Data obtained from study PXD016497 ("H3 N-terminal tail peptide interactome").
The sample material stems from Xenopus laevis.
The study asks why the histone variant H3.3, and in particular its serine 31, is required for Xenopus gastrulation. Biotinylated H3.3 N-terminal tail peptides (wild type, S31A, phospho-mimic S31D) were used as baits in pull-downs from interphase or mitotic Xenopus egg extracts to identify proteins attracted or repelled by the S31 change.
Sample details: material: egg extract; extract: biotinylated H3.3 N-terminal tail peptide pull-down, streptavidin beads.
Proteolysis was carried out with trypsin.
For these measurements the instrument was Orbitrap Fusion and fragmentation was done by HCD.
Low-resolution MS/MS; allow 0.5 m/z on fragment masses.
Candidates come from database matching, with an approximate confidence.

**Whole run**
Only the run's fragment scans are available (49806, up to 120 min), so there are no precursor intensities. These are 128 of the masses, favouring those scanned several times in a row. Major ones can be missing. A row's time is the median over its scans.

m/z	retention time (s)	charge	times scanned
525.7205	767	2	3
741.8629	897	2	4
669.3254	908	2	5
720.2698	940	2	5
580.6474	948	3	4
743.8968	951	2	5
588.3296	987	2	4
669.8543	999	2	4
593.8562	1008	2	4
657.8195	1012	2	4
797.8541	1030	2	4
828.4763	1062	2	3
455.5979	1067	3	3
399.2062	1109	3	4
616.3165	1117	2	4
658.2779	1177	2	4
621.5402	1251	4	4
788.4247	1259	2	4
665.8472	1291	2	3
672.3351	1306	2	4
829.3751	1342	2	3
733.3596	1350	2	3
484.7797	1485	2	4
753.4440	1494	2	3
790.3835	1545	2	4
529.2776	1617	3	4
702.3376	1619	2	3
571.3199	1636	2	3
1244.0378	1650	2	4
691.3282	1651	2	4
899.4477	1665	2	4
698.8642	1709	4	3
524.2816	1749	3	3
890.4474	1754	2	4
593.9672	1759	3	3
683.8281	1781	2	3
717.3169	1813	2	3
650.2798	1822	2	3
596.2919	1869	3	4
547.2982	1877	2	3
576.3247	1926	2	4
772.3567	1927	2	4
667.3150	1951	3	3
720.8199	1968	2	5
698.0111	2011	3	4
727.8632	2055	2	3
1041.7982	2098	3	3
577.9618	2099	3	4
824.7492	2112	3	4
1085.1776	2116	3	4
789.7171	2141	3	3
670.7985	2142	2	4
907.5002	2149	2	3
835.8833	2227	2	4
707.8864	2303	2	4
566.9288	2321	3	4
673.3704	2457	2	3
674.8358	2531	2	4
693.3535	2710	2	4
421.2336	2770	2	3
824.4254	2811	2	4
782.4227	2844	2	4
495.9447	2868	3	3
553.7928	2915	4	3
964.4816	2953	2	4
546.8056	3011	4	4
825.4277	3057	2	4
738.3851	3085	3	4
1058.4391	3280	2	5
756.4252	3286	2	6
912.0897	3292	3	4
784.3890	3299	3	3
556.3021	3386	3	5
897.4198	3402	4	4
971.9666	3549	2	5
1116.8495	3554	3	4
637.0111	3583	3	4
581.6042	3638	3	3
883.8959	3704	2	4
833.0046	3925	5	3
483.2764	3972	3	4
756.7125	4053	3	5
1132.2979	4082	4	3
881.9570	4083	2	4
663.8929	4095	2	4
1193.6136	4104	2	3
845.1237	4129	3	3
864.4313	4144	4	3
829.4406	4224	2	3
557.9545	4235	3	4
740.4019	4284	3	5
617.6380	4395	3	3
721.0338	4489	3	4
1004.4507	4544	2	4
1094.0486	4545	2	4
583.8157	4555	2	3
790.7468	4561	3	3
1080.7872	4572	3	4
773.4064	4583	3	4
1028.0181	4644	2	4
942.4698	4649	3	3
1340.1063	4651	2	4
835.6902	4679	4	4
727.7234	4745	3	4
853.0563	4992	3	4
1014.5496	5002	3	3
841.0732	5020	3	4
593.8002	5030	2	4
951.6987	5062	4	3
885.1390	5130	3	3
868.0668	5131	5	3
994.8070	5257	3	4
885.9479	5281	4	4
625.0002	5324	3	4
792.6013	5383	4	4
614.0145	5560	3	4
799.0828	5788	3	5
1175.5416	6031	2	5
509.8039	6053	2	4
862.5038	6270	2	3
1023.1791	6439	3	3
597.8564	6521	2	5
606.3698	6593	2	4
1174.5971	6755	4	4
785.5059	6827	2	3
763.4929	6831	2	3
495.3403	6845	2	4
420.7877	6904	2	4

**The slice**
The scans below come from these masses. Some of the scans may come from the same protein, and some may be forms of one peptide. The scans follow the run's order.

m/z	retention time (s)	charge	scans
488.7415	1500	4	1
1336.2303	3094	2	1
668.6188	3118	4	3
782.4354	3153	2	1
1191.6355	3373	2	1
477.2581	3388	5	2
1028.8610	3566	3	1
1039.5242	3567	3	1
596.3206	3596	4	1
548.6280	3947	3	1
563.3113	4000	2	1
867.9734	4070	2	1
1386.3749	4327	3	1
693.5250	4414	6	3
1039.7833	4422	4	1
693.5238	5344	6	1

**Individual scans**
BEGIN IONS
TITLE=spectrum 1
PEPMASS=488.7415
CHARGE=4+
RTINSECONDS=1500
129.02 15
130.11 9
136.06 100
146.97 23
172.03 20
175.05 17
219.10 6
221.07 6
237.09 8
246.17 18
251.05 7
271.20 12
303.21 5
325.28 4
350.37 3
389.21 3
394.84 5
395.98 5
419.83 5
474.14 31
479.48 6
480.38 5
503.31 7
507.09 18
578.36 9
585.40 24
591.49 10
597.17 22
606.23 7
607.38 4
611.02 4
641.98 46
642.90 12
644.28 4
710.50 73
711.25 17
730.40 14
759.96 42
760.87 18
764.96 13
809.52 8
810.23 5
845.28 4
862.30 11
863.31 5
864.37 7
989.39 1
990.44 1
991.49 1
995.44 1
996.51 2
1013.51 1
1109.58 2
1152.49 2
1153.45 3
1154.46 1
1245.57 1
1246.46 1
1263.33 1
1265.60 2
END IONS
Labelled peaks: imm Y = 136.06, y1 = 175.05, b2 = 221.07, y2 = 303.21, b8++ or y11+++ = 474.14, y4 = 503.31, y12+++ or b13-H2O+++ = 507.09, y14+++ = 578.36, y9++ = 585.40, y15+++ = 597.17, y5 = 606.23, y5 M+1 = 607.38, y10++ = 641.98, y11++ = 710.50, y12++ = 759.96, y13++ = 809.52, y9-NH3 = 1152.49, y10-NH3 = 1265.60
Assignment: YGNVVHLYERDCSIQR, 0.99

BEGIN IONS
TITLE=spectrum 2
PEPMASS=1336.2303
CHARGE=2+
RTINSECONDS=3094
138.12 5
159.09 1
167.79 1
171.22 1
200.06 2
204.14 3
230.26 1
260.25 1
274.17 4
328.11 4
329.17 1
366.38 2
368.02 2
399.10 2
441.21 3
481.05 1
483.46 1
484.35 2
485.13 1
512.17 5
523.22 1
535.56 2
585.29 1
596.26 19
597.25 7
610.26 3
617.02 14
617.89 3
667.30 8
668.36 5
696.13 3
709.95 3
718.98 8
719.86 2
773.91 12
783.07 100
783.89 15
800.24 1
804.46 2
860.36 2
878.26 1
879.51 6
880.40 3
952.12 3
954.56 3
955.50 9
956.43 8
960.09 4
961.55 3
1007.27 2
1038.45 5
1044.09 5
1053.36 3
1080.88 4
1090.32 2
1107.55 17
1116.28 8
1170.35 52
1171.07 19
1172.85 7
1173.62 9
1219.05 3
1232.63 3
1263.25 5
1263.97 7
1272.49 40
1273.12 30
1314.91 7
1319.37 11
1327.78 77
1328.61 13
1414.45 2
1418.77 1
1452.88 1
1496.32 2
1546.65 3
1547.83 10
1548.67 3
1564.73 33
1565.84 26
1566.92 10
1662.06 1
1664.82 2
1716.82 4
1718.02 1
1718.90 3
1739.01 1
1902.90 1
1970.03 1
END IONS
Labelled peaks: b3 = 328.11, b4 = 441.21, b5 = 512.17, y5 = 585.29, y13-H2O++ = 773.91, y13++ = 783.07, b9 = 879.51, b9 M+1 = 880.40, y16-H2O++ = 952.12, y8 = 955.50, b19++ = 1044.09, y9-NH3 = 1053.36, y19++ = 1080.88, b11 = 1107.55, y20++ = 1116.28, b21++ = 1170.35, y21++ = 1172.85, b23++ = 1263.25, y13-H2O = 1546.65, y13-NH3 = 1547.83, y13-NH3 M+1 = 1548.67, y13 = 1564.73, y13 M+1 = 1565.84, b16 = 1716.82
Assignment: VVEIAPAAQLDPQLRDRLTHDSVK, 0.90

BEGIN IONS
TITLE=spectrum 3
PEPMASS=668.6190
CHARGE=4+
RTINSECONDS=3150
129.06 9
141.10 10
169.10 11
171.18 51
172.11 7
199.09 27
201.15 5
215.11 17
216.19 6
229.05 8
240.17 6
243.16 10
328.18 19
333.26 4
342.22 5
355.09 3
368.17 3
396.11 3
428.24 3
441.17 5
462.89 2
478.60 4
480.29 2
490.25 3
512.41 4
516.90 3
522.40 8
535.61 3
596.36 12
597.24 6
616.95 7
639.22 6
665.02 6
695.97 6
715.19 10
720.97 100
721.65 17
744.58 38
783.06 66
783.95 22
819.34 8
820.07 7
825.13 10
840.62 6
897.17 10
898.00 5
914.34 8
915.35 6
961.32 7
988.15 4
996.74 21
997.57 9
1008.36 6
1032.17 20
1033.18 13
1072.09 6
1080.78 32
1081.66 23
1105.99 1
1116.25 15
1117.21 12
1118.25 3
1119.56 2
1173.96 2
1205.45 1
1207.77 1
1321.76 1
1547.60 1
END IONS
Same neutral mass as scan 2, at another charge. Recurring here: scan 2's b3, b4, b5, y13++, y19++ and y20++.
Labelled peaks: y1-H2O = 129.06, a2 = 171.18, b2 = 199.09, y2-NH3 = 229.05, b3 = 328.18, y3 = 333.26, b4 = 441.17, y12+++ = 490.25, b5 = 512.41, y13+++ = 522.40, y17+++ = 665.02, y19+++ = 720.97, y20+++ = 744.58, y13++ = 783.06, y22-H2O+++ = 819.34, y22+++ = 825.13, y14++ = 840.62, y15++ = 897.17, y16++ = 961.32, y17++ = 996.74, y18++ = 1032.17, y19++ = 1080.78, y20++ = 1116.25
Assignment: VVEIAPAAQLDPQLRDRLTHDSVK, 0.99

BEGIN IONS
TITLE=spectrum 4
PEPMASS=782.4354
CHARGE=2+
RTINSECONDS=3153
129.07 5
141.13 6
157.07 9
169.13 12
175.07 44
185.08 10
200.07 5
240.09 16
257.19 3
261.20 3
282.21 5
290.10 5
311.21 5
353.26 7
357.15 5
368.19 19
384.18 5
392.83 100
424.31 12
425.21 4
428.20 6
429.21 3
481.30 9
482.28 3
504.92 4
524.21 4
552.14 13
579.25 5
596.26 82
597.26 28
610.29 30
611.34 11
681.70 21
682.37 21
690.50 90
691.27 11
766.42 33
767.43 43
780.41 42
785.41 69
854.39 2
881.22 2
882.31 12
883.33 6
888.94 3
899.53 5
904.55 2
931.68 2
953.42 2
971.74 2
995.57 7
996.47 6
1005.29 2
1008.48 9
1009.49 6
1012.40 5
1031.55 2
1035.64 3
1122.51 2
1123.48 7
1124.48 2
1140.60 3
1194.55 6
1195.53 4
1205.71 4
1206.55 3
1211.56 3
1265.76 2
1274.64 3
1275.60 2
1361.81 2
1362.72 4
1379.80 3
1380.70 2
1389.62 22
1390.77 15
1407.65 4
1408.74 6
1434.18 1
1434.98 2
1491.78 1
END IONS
Labelled peaks: a2 or y1-H2O = 157.07, y1 = 175.07, b2 = 185.08, b3 = 282.21, y2 = 290.10, b4 = 353.26, b5 = 424.31, b5 M+1 = 425.21, y3-H2O = 428.20, a6 = 524.21, b6 = 552.14, y12++ = 690.50, y6-H2O = 766.42, y6-NH3 = 767.43, b8 = 780.41, y7-NH3 = 882.31, y7-NH3 M+1 = 883.33, y7 = 899.53, y8-NH3 = 995.57, b10 = 1005.29, y8 = 1012.40, y9-H2O = 1122.51, y9-NH3 = 1123.48, y9-NH3 M+1 = 1124.48, y9 = 1140.60, y10-NH3 = 1194.55, y10-NH3 M+1 = 1195.53, y10 = 1211.56, y11-NH3 = 1265.76, b12 = 1274.64, b12 M+1 = 1275.60, y12-NH3 = 1362.72, y12 = 1379.80, y12 M+1 = 1380.70, b13 = 1389.62, b13 M+1 = 1390.77
Assignment: IAPAAQLDPQLRDR, 0.99

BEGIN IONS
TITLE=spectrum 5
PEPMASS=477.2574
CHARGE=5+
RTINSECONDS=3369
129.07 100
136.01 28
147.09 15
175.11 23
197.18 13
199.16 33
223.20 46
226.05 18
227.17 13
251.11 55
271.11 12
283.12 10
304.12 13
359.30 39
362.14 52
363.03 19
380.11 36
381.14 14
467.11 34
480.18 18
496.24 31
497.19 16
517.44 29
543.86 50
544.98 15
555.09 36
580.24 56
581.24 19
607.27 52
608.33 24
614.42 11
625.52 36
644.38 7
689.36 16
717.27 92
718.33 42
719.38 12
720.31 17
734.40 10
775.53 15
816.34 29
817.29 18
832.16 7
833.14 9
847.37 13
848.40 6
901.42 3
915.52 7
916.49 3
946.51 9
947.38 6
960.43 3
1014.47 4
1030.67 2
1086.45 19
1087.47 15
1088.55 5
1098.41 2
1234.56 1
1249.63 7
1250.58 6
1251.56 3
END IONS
Labelled peaks: imm Y = 136.01, y1 = 175.11, a2 = 223.20, b2 = 251.11, y2 = 304.12, y5++ = 359.30, b3-H2O = 362.14, b3 = 380.11, y3 = 467.11, y9++ = 543.86, y14+++ = 555.09, y4 = 580.24, y4 M+1 = 581.24, b5 = 607.27, b5 M+1 = 608.33, y10++ = 625.52, y11++ = 689.36, y5 = 717.27, y5 M+1 = 718.33, b6 = 720.31, b13++ = 734.40, y13++ or b14-NH3++ = 775.53, y6 = 816.34, y6 M+1 = 817.29, y14++ = 832.16, y7 = 915.52, y7 M+1 = 916.49, y9 = 1086.45, y9 M+1 = 1087.47, y10 = 1249.63, y10 M+1 = 1250.58
Assignment: HIEVQILGDKYGNVVHLYER, 0.99

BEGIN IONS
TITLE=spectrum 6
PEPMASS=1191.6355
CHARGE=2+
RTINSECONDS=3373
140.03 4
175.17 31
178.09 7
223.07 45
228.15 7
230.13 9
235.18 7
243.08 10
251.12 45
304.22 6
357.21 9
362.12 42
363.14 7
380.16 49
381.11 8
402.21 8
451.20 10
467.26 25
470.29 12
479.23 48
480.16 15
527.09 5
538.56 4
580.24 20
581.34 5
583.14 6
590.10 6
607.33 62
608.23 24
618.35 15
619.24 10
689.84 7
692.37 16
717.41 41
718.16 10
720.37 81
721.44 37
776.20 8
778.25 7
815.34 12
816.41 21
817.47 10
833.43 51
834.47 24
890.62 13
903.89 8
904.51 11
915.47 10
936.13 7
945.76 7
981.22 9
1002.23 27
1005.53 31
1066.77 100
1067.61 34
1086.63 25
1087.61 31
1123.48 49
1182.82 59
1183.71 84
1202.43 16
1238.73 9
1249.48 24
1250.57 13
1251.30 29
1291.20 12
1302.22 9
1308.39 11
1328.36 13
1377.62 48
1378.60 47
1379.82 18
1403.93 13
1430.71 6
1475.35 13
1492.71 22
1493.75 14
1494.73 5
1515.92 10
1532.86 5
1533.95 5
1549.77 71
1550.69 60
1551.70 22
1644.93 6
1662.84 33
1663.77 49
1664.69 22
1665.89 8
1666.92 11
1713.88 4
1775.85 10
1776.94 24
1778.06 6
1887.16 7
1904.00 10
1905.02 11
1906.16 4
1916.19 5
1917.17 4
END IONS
The same neutral mass as scan 5, at another charge and at about the same time. Recurring here: that scan's y2, y3, y4, y5, y7, y9, y10 and y11++.
Labelled peaks: y1 = 175.17, a2 = 223.07, b2 = 251.12, y2 = 304.22, b3-H2O = 362.12, b3 = 380.16, b3 M+1 = 381.11, a4 = 451.20, y3 = 467.26, b4 = 479.23, b4 M+1 = 480.16, y4 = 580.24, y4 M+1 = 581.34, b5 = 607.33, b5 M+1 = 608.23, y11++ = 689.84, a6 = 692.37, y5 = 717.41, b6 = 720.37, b6 M+1 = 721.44, b7-H2O = 815.34, y6 or b7-NH3 = 816.41, b7 = 833.43, b7 M+1 = 834.47, b8 = 890.62, y7 = 915.47, y17++ = 1002.23, b9 = 1005.53, y18++ = 1066.77, y9 = 1086.63, y19++ = 1123.48, precursor-H2O++ = 1182.82, y10 = 1249.48, y10 M+1 = 1250.57, y11 = 1377.62, y11 M+1 = 1378.60, y12 = 1492.71, y12 M+1 = 1493.75, y13-NH3 = 1532.86, y13-NH3 M+1 = 1533.95, y13 = 1549.77, y13 M+1 = 1550.69, y14-H2O = 1644.93, y14 = 1662.84, b15 = 1665.89, y15 = 1775.85, y16 = 1904.00, y16 M+1 = 1905.02, b17 = 1916.19, b17 M+1 = 1917.17
Assignment: HIEVQILGDKYGNVVHLYER, 0.99

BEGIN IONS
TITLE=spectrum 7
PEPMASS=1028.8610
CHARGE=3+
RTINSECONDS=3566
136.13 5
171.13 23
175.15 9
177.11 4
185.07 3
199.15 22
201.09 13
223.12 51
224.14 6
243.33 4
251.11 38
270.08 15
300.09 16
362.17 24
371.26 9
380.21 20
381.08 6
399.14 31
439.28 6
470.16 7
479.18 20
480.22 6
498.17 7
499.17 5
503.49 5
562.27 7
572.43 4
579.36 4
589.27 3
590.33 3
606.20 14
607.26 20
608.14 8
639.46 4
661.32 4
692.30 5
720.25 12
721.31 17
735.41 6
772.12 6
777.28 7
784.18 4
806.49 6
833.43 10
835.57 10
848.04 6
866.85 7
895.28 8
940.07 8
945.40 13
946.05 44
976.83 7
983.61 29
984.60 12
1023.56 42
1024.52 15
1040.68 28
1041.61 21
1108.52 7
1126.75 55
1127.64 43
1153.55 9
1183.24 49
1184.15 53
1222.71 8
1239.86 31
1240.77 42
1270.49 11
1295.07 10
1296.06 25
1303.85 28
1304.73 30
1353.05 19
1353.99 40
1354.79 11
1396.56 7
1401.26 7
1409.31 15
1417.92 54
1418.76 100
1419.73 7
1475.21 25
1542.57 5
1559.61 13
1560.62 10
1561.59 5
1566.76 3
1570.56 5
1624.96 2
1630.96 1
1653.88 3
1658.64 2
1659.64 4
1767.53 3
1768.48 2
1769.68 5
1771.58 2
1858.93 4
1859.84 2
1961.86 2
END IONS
Relative to scan 6, the neutral mass is about 702.30 Da heavier. The peaks in common include scan 6's b2, b3, b4, b5, b6 and y1. Moved by the same mass, divided by the ion's charge: that scan's y11++ to 1040.68 (y17++ here), y17++ to 1353.05 (y23++ here), y18++ to 1417.92 (y24++ here).
Labelled peaks: imm Y = 136.13, y1 = 175.15, a2 = 223.12, b2 = 251.11, b3-H2O = 362.17, b3 = 380.21, b3 M+1 = 381.08, y3-NH3 = 399.14, y7++ = 439.28, b4 = 479.18, b4 M+1 = 480.22, a5 = 579.36, b5-NH3 = 590.33, y5 = 606.20, b5 = 607.26, b5 M+1 = 608.14, b6 = 720.25, y6 = 721.31, b14++ = 784.18, b7 or b15++ = 833.43, y15++ = 895.28, y17++ = 1040.68, y19++ = 1126.75, y20++ = 1183.24, y21++ = 1239.86, y22-NH3++ or y22-H2O++ = 1295.07, y22++ = 1303.85, y23++ = 1353.05, y24++ = 1417.92, b14 = 1566.76
Assignment: HIEVQILGDKYGNVVHLYERDCSIQR, 0.99

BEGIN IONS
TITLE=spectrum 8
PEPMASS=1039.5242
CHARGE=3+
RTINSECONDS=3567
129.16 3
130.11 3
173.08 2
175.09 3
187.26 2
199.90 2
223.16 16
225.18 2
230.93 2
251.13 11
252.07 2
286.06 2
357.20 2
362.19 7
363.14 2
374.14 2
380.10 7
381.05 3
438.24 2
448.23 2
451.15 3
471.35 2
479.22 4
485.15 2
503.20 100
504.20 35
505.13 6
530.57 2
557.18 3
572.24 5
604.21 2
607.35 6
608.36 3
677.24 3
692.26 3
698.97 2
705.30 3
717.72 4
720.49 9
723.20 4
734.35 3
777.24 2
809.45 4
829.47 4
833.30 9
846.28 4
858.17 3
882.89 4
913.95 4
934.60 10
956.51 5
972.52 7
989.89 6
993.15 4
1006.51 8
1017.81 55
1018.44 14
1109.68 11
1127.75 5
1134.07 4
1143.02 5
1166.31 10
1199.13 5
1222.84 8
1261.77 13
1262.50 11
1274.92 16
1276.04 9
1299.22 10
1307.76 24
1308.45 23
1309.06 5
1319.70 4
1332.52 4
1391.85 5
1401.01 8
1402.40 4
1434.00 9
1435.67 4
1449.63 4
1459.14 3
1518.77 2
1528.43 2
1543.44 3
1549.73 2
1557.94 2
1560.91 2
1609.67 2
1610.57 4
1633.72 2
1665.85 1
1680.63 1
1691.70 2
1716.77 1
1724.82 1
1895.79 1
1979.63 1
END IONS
Labelled peaks: none made
Assignment: not identified

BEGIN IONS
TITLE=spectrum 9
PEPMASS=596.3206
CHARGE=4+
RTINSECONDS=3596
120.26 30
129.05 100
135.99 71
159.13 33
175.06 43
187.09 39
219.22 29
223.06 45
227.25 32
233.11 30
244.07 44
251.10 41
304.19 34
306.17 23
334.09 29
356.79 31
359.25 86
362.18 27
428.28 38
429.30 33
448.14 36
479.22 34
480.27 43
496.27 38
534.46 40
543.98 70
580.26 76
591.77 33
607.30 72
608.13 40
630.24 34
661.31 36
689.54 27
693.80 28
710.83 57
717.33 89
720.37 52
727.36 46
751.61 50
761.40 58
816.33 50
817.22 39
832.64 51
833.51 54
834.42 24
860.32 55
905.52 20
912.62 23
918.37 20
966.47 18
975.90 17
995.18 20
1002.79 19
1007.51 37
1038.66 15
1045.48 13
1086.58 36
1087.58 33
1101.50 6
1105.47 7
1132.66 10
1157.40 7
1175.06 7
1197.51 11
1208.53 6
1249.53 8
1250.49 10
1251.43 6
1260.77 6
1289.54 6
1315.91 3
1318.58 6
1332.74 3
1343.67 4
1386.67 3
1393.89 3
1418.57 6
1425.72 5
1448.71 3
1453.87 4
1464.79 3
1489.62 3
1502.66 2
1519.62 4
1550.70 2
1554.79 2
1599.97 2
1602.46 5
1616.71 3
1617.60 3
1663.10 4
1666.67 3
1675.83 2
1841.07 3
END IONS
Same neutral mass as scan 5, at another charge, but 4 min later. Recurring here: scan 5's y4, y5, y5++, y6, y9, y9++, y10 and y11++.
Labelled peaks: imm Y = 135.99, y1 = 175.06, a2 = 223.06, b2-H2O = 233.11, b2 = 251.10, y2 = 304.19, y5++ = 359.25, b3-H2O = 362.18, b4 = 479.22, y9++ = 543.98, y4 = 580.26, precursor-H2O++++ = 591.77, b5 = 607.30, y11++ = 689.54, b18+++ = 693.80, y5 = 717.33, b6 = 720.37, y6 = 816.33, b15++ or b7 = 833.51, y9 = 1086.58, y10 = 1249.53
Assignment: HIEVQILGDKYGNVVHLYER, 0.99

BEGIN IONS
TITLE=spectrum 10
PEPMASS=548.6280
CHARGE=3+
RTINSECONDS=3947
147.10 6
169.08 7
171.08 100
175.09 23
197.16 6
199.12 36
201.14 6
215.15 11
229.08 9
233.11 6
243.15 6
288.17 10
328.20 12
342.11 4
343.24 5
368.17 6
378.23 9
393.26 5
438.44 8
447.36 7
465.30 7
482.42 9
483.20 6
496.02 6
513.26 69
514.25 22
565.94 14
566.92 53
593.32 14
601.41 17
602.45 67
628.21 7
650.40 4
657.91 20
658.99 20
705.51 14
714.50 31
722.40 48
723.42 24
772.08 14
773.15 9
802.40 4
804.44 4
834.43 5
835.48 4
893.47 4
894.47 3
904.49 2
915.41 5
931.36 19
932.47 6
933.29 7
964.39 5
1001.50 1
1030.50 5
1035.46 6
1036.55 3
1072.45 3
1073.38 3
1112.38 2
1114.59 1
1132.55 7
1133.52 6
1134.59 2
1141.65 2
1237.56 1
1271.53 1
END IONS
Compared with scan 2, the neutral mass is about 1027.58 Da lighter. Recurring here: scan 2's b3. Shifted by that mass, divided by the ion's charge: that scan's y19++ to 566.92 (y10++ here), y20++ to 602.45 (y11++ here), y21++ to 658.99 (y12++ here).
Labelled peaks: a2 = 171.08, y1 = 175.09, b2 = 199.12, y2 = 288.17, b3 = 328.20, y7-H2O++ = 438.44, y7++ = 447.36, y4 = 513.26, y4 M+1 = 514.25, y10++ = 566.92, y11-H2O++ = 593.32, y11++ = 602.45, y12++ = 658.99, y13-H2O++ = 714.50, y7 = 893.47, y7 M+1 = 894.47, y8 = 964.39, y9 = 1035.46, y9 M+1 = 1036.55, y10 = 1132.55, y10 M+1 = 1133.52
Assignment: VVEIAPAAQLDPQLR plus an aluminium ion in place of three protons (+23.958 Da), site not determined, 0.90

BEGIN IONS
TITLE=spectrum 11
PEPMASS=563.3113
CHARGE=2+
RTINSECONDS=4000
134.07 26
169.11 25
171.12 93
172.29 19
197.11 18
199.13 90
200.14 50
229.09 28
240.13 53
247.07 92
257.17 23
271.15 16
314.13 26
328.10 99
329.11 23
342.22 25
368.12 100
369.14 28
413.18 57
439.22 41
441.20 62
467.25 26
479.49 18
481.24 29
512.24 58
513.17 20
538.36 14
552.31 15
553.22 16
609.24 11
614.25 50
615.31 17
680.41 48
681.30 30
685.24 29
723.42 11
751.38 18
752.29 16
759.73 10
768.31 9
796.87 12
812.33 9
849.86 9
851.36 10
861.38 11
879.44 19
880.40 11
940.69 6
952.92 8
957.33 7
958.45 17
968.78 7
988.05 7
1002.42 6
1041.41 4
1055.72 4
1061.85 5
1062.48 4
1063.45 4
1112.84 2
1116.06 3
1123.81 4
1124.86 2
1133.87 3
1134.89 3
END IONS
Against scan 2, the neutral mass is about 1545.84 Da lighter. Recurring here: that scan's b3, b4, b5 and b9.
Labelled peaks: y1 = 134.07, a2 = 171.12, b2 = 199.13, y2-H2O = 229.09, y2 = 247.07, b3 = 328.10, a4 = 413.18, b4 = 441.20, b5 = 512.24, b5 M+1 = 513.17, b6 = 609.24, y6 = 614.25, y6 M+1 = 615.31, b7 = 680.41, y7 = 685.24, a8 = 723.42, b8 = 751.38, b9-H2O = 861.38, b9 = 879.44, b9 M+1 = 880.40
Assignment: VVEIAPAAQLD, 0.99

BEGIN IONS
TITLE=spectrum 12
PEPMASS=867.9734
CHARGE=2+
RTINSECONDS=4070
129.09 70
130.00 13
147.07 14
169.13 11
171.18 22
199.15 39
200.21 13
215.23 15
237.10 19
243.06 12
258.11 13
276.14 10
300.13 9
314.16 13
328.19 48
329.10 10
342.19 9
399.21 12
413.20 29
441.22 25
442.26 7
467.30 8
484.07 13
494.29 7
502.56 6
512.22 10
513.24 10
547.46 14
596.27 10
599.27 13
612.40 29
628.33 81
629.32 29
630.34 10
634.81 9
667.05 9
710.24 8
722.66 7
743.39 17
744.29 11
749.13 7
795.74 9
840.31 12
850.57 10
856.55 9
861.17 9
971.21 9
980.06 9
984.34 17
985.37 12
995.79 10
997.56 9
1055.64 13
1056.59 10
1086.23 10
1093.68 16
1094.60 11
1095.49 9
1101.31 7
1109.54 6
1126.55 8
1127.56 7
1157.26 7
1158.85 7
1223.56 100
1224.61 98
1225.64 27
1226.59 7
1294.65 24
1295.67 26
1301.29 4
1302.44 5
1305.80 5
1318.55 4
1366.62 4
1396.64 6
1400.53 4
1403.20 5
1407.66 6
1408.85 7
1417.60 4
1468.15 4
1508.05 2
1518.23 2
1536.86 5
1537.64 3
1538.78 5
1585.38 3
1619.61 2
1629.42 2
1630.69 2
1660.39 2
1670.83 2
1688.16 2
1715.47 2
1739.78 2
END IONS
Relative to scan 11, this peptide measures about 609.32 Da heavier. Recurring here: scan 11's b2, b3, b4 and b5. Shifted by that mass: scan 11's y1 to 743.39 (y6 here), y2 to 856.55 (y7 here), y6 to 1223.56 (y11 here), y7 to 1294.65 (y12 here).
Labelled peaks: a2 = 171.18, b2 = 199.15, a3 = 300.13, b3 = 328.19, a4 = 413.20, b4 = 441.22, b4 M+1 = 442.26, b5-H2O = 494.29, b5 = 512.22, y11++ = 612.40, y5 = 628.33, y5 M+1 = 629.32, y6 = 743.39, y7 = 856.55, y9 = 1055.64, y9 M+1 = 1056.59, y10-NH3 = 1109.54, y10 = 1126.55, y11 = 1223.56, y12 = 1294.65, y13 = 1407.66, y14 = 1536.86
Assignment: VVEIAPAAQLDPQLRD, 0.99

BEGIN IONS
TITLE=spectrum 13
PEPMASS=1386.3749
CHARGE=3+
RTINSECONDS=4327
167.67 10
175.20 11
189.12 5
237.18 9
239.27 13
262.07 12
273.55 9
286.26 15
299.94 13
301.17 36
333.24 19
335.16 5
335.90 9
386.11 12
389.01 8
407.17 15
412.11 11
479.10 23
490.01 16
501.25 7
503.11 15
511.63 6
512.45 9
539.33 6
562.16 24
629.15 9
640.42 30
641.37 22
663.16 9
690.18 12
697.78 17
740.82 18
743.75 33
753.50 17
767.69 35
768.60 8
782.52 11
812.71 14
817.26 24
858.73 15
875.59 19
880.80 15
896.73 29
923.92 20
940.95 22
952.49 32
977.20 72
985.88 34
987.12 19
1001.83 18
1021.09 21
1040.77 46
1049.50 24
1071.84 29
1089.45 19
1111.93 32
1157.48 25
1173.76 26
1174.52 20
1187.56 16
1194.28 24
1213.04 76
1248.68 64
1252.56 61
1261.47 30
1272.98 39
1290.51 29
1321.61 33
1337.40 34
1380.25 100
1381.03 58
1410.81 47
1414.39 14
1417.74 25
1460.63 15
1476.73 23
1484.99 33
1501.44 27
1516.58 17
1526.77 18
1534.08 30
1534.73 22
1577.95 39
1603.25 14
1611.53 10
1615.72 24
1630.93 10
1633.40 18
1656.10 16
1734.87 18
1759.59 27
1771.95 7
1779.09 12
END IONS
Labelled peaks: b2 = 301.17, y3 = 333.24, y5 = 503.11, y6 = 640.42, b5 = 690.18, b12++ = 743.75, y7 = 753.50, y25+++ = 923.92, y9 = 952.49, b16++ = 977.20, y10 = 1089.45, b20++ = 1213.04, b22++ = 1321.61, b35+++ = 1337.40, precursor-H2O+++ = 1380.25, b25++ = 1484.99, b26++ = 1534.08, b27++ = 1603.25, b13 = 1615.72, y15 = 1630.93, b14-H2O = 1734.87
Assignment: HYFIEVNSRLQVEHTVTEEITDVDLVHAQIHVAEGK selected as M+1, 0.90

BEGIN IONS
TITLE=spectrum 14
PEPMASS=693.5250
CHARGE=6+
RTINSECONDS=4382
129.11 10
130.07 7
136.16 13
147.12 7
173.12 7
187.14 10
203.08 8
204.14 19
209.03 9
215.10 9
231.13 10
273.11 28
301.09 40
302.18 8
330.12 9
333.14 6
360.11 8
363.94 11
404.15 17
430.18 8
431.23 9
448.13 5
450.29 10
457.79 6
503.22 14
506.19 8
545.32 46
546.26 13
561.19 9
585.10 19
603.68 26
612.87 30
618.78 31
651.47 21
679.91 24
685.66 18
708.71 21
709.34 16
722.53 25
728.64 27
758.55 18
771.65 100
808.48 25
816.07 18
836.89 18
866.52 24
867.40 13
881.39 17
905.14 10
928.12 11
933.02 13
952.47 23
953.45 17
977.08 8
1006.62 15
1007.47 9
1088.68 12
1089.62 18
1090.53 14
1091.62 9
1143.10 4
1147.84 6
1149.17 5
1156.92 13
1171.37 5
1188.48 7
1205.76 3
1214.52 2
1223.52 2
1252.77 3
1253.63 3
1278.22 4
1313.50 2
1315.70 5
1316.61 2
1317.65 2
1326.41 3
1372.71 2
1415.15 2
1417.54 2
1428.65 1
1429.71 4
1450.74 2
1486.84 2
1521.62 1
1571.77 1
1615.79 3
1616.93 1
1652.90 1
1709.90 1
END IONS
Labelled peaks: y1-H2O = 129.11, imm Y = 136.16, y1 = 147.12, y2-NH3 = 187.14, y4++ = 203.08, y2 = 204.14, a2 = 273.11, b2 = 301.09, y3 = 333.14, y4 = 404.15, b3-H2O = 430.18, b3 = 448.13, y5 = 503.22, y10++ = 545.32, b4 = 561.19, b15+++ = 618.78, y12++ = 651.47, y13++ = 709.34, b18+++ = 728.64, y14++ = 758.55, b19+++ = 771.65, b13++ = 808.48, y15++ = 816.07, y16++ = 866.52, y8 = 881.39, y9 = 952.47, y9 M+1 = 953.45, b16++ = 977.08, y10 = 1089.62, y10 M+1 = 1090.53, y21-H2O++ = 1143.10, y11 = 1188.48, b12 = 1486.84, b13 = 1615.79, b13 M+1 = 1616.93
Assignment: HYFIEVNSRLQVEHTVTEEITDVDLVHAQIHVAEGK, 0.99

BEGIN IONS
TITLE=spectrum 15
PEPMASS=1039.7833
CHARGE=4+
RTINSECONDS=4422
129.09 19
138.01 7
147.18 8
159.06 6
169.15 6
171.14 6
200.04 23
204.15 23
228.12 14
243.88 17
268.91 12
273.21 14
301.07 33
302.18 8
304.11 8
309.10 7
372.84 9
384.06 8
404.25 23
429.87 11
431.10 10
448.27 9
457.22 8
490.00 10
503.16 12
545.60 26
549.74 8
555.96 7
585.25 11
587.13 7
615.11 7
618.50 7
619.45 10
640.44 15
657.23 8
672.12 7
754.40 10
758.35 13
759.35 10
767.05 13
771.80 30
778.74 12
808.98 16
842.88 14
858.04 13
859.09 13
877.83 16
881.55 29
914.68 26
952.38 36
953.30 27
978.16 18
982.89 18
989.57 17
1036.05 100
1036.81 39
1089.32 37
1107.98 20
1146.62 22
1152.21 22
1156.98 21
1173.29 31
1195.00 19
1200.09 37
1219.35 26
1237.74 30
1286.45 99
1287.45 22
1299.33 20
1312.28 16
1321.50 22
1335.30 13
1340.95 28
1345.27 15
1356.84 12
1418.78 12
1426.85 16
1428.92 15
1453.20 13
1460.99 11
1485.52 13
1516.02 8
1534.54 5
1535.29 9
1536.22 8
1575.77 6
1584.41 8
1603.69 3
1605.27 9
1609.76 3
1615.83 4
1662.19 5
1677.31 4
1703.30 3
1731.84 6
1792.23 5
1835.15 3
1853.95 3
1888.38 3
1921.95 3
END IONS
Same neutral mass as scan 14, in a different charge state. The peaks in common include scan 14's y2, y4, y5, y8, y9, y10, y10++ and y14++.
Labelled peaks: y1-H2O = 129.09, y1 = 147.18, y2 = 204.15, a2 = 273.21, b2 = 301.07, y4 = 404.25, b3 = 448.27, y5 = 503.16, y10++ = 545.60, y6 = 640.44, y14++ = 758.35, b19+++ = 771.80, b21+++ = 842.88, y8 = 881.55, y9 = 952.38, y9 M+1 = 953.30, y10 = 1089.32, b9 = 1146.62, y21++ = 1152.21, b19++ = 1156.98, b30+++ = 1173.29, y34+++ = 1286.45, b22-H2O++ = 1312.28, b22++ = 1321.50, y14 = 1516.02, b26++ = 1534.54, b13 = 1615.83, y16 = 1731.84, b15 = 1853.95
Assignment: HYFIEVNSRLQVEHTVTEEITDVDLVHAQIHVAEGK, 0.99

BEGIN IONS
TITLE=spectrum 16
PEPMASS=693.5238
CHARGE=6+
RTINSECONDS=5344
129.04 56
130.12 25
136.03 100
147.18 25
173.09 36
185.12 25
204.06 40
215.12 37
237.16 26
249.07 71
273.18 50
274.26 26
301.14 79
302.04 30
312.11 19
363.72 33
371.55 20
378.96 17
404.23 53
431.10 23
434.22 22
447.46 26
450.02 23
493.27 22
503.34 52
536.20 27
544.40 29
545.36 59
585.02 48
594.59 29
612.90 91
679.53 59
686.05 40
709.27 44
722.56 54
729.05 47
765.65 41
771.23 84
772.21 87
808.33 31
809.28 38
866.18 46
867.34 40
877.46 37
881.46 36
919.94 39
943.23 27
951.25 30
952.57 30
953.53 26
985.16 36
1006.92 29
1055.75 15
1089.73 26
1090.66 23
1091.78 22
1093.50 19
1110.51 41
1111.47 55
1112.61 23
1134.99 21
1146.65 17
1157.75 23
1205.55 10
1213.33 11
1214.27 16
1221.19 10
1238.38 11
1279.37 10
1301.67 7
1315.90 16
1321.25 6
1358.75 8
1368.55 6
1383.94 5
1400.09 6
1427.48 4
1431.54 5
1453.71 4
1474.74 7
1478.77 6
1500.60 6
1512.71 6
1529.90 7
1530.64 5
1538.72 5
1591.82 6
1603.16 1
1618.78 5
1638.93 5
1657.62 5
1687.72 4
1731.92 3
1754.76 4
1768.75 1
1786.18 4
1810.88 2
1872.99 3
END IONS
The same neutral mass as scan 15, at another charge, but 15 min later. The peaks in common include that scan's y2, y4, y5, y8, y9, y10, y10++ and y16.
Labelled peaks: y1-H2O = 129.04, imm Y = 136.03, y1 = 147.18, y2 = 204.06, a2 = 273.18, b2 = 301.14, y4 = 404.23, y5 = 503.34, y10++ = 545.36, b13++ = 808.33, b20+++ = 809.28, y8 = 881.46, y9 = 952.57, y10 = 1089.73, y20-H2O++ = 1093.50, b9 = 1146.65, b20++ = 1213.33, y12 = 1301.67, b22++ = 1321.25, y16 = 1731.92
Assignment: HYFIEVNSRLQVEHTVTEEITDVDLVHAQIHVAEGK, 0.98

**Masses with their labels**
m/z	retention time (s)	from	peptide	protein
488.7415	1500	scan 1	YGNVVHLYERDCSIQR	Pyruvate carboxylase (A0A1L8GCZ4)
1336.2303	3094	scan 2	VVEIAPAAQLDPQLRDRLTHDSVK	Pyruvate carboxylase (A0A1L8GCZ4)
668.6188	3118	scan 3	VVEIAPAAQLDPQLRDRLTHDSVK	Pyruvate carboxylase (A0A1L8GCZ4)
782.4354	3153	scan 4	IAPAAQLDPQLRDR	Pyruvate carboxylase (A0A1L8GCZ4)
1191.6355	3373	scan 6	HIEVQILGDKYGNVVHLYER	Pyruvate carboxylase (A0A1L8GCZ4)
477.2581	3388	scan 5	HIEVQILGDKYGNVVHLYER	Pyruvate carboxylase (A0A1L8GCZ4)
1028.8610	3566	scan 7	HIEVQILGDKYGNVVHLYERDCSIQR	Pyruvate carboxylase (A0A1L8GCZ4)
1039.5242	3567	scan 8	not assigned	-
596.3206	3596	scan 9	HIEVQILGDKYGNVVHLYER	Pyruvate carboxylase (A0A1L8GCZ4)
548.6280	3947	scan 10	VVEIAPAAQLDPQLR with an aluminium ion in place of three protons (+23.958 Da) (unlocalised)	Pyruvate carboxylase (A0A1L8GCZ4)
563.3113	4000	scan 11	VVEIAPAAQLD	Pyruvate carboxylase (A0A1L8GCZ4)
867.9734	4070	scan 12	VVEIAPAAQLDPQLRD	Pyruvate carboxylase (A0A1L8GCZ4)
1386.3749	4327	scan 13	HYFIEVNSRLQVEHTVTEEITDVDLVHAQIHVAEGK selected as M+1	Pyruvate carboxylase (A0A1L8GCZ4)
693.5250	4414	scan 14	HYFIEVNSRLQVEHTVTEEITDVDLVHAQIHVAEGK	Pyruvate carboxylase (A0A1L8GCZ4)
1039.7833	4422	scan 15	HYFIEVNSRLQVEHTVTEEITDVDLVHAQIHVAEGK	Pyruvate carboxylase (A0A1L8GCZ4)
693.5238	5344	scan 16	HYFIEVNSRLQVEHTVTEEITDVDLVHAQIHVAEGK	Pyruvate carboxylase (A0A1L8GCZ4)

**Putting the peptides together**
- Scans 1, 2, 3, 4, 5, 6, 7, 9, 10, 11, 12, 13, 14, 15 and 16: 9 peptides of Pyruvate carboxylase (LOC108715122, A0A1L8GCZ4). These scans cover residues 244-269, 274-297 and 320-355 of its 1177 residues.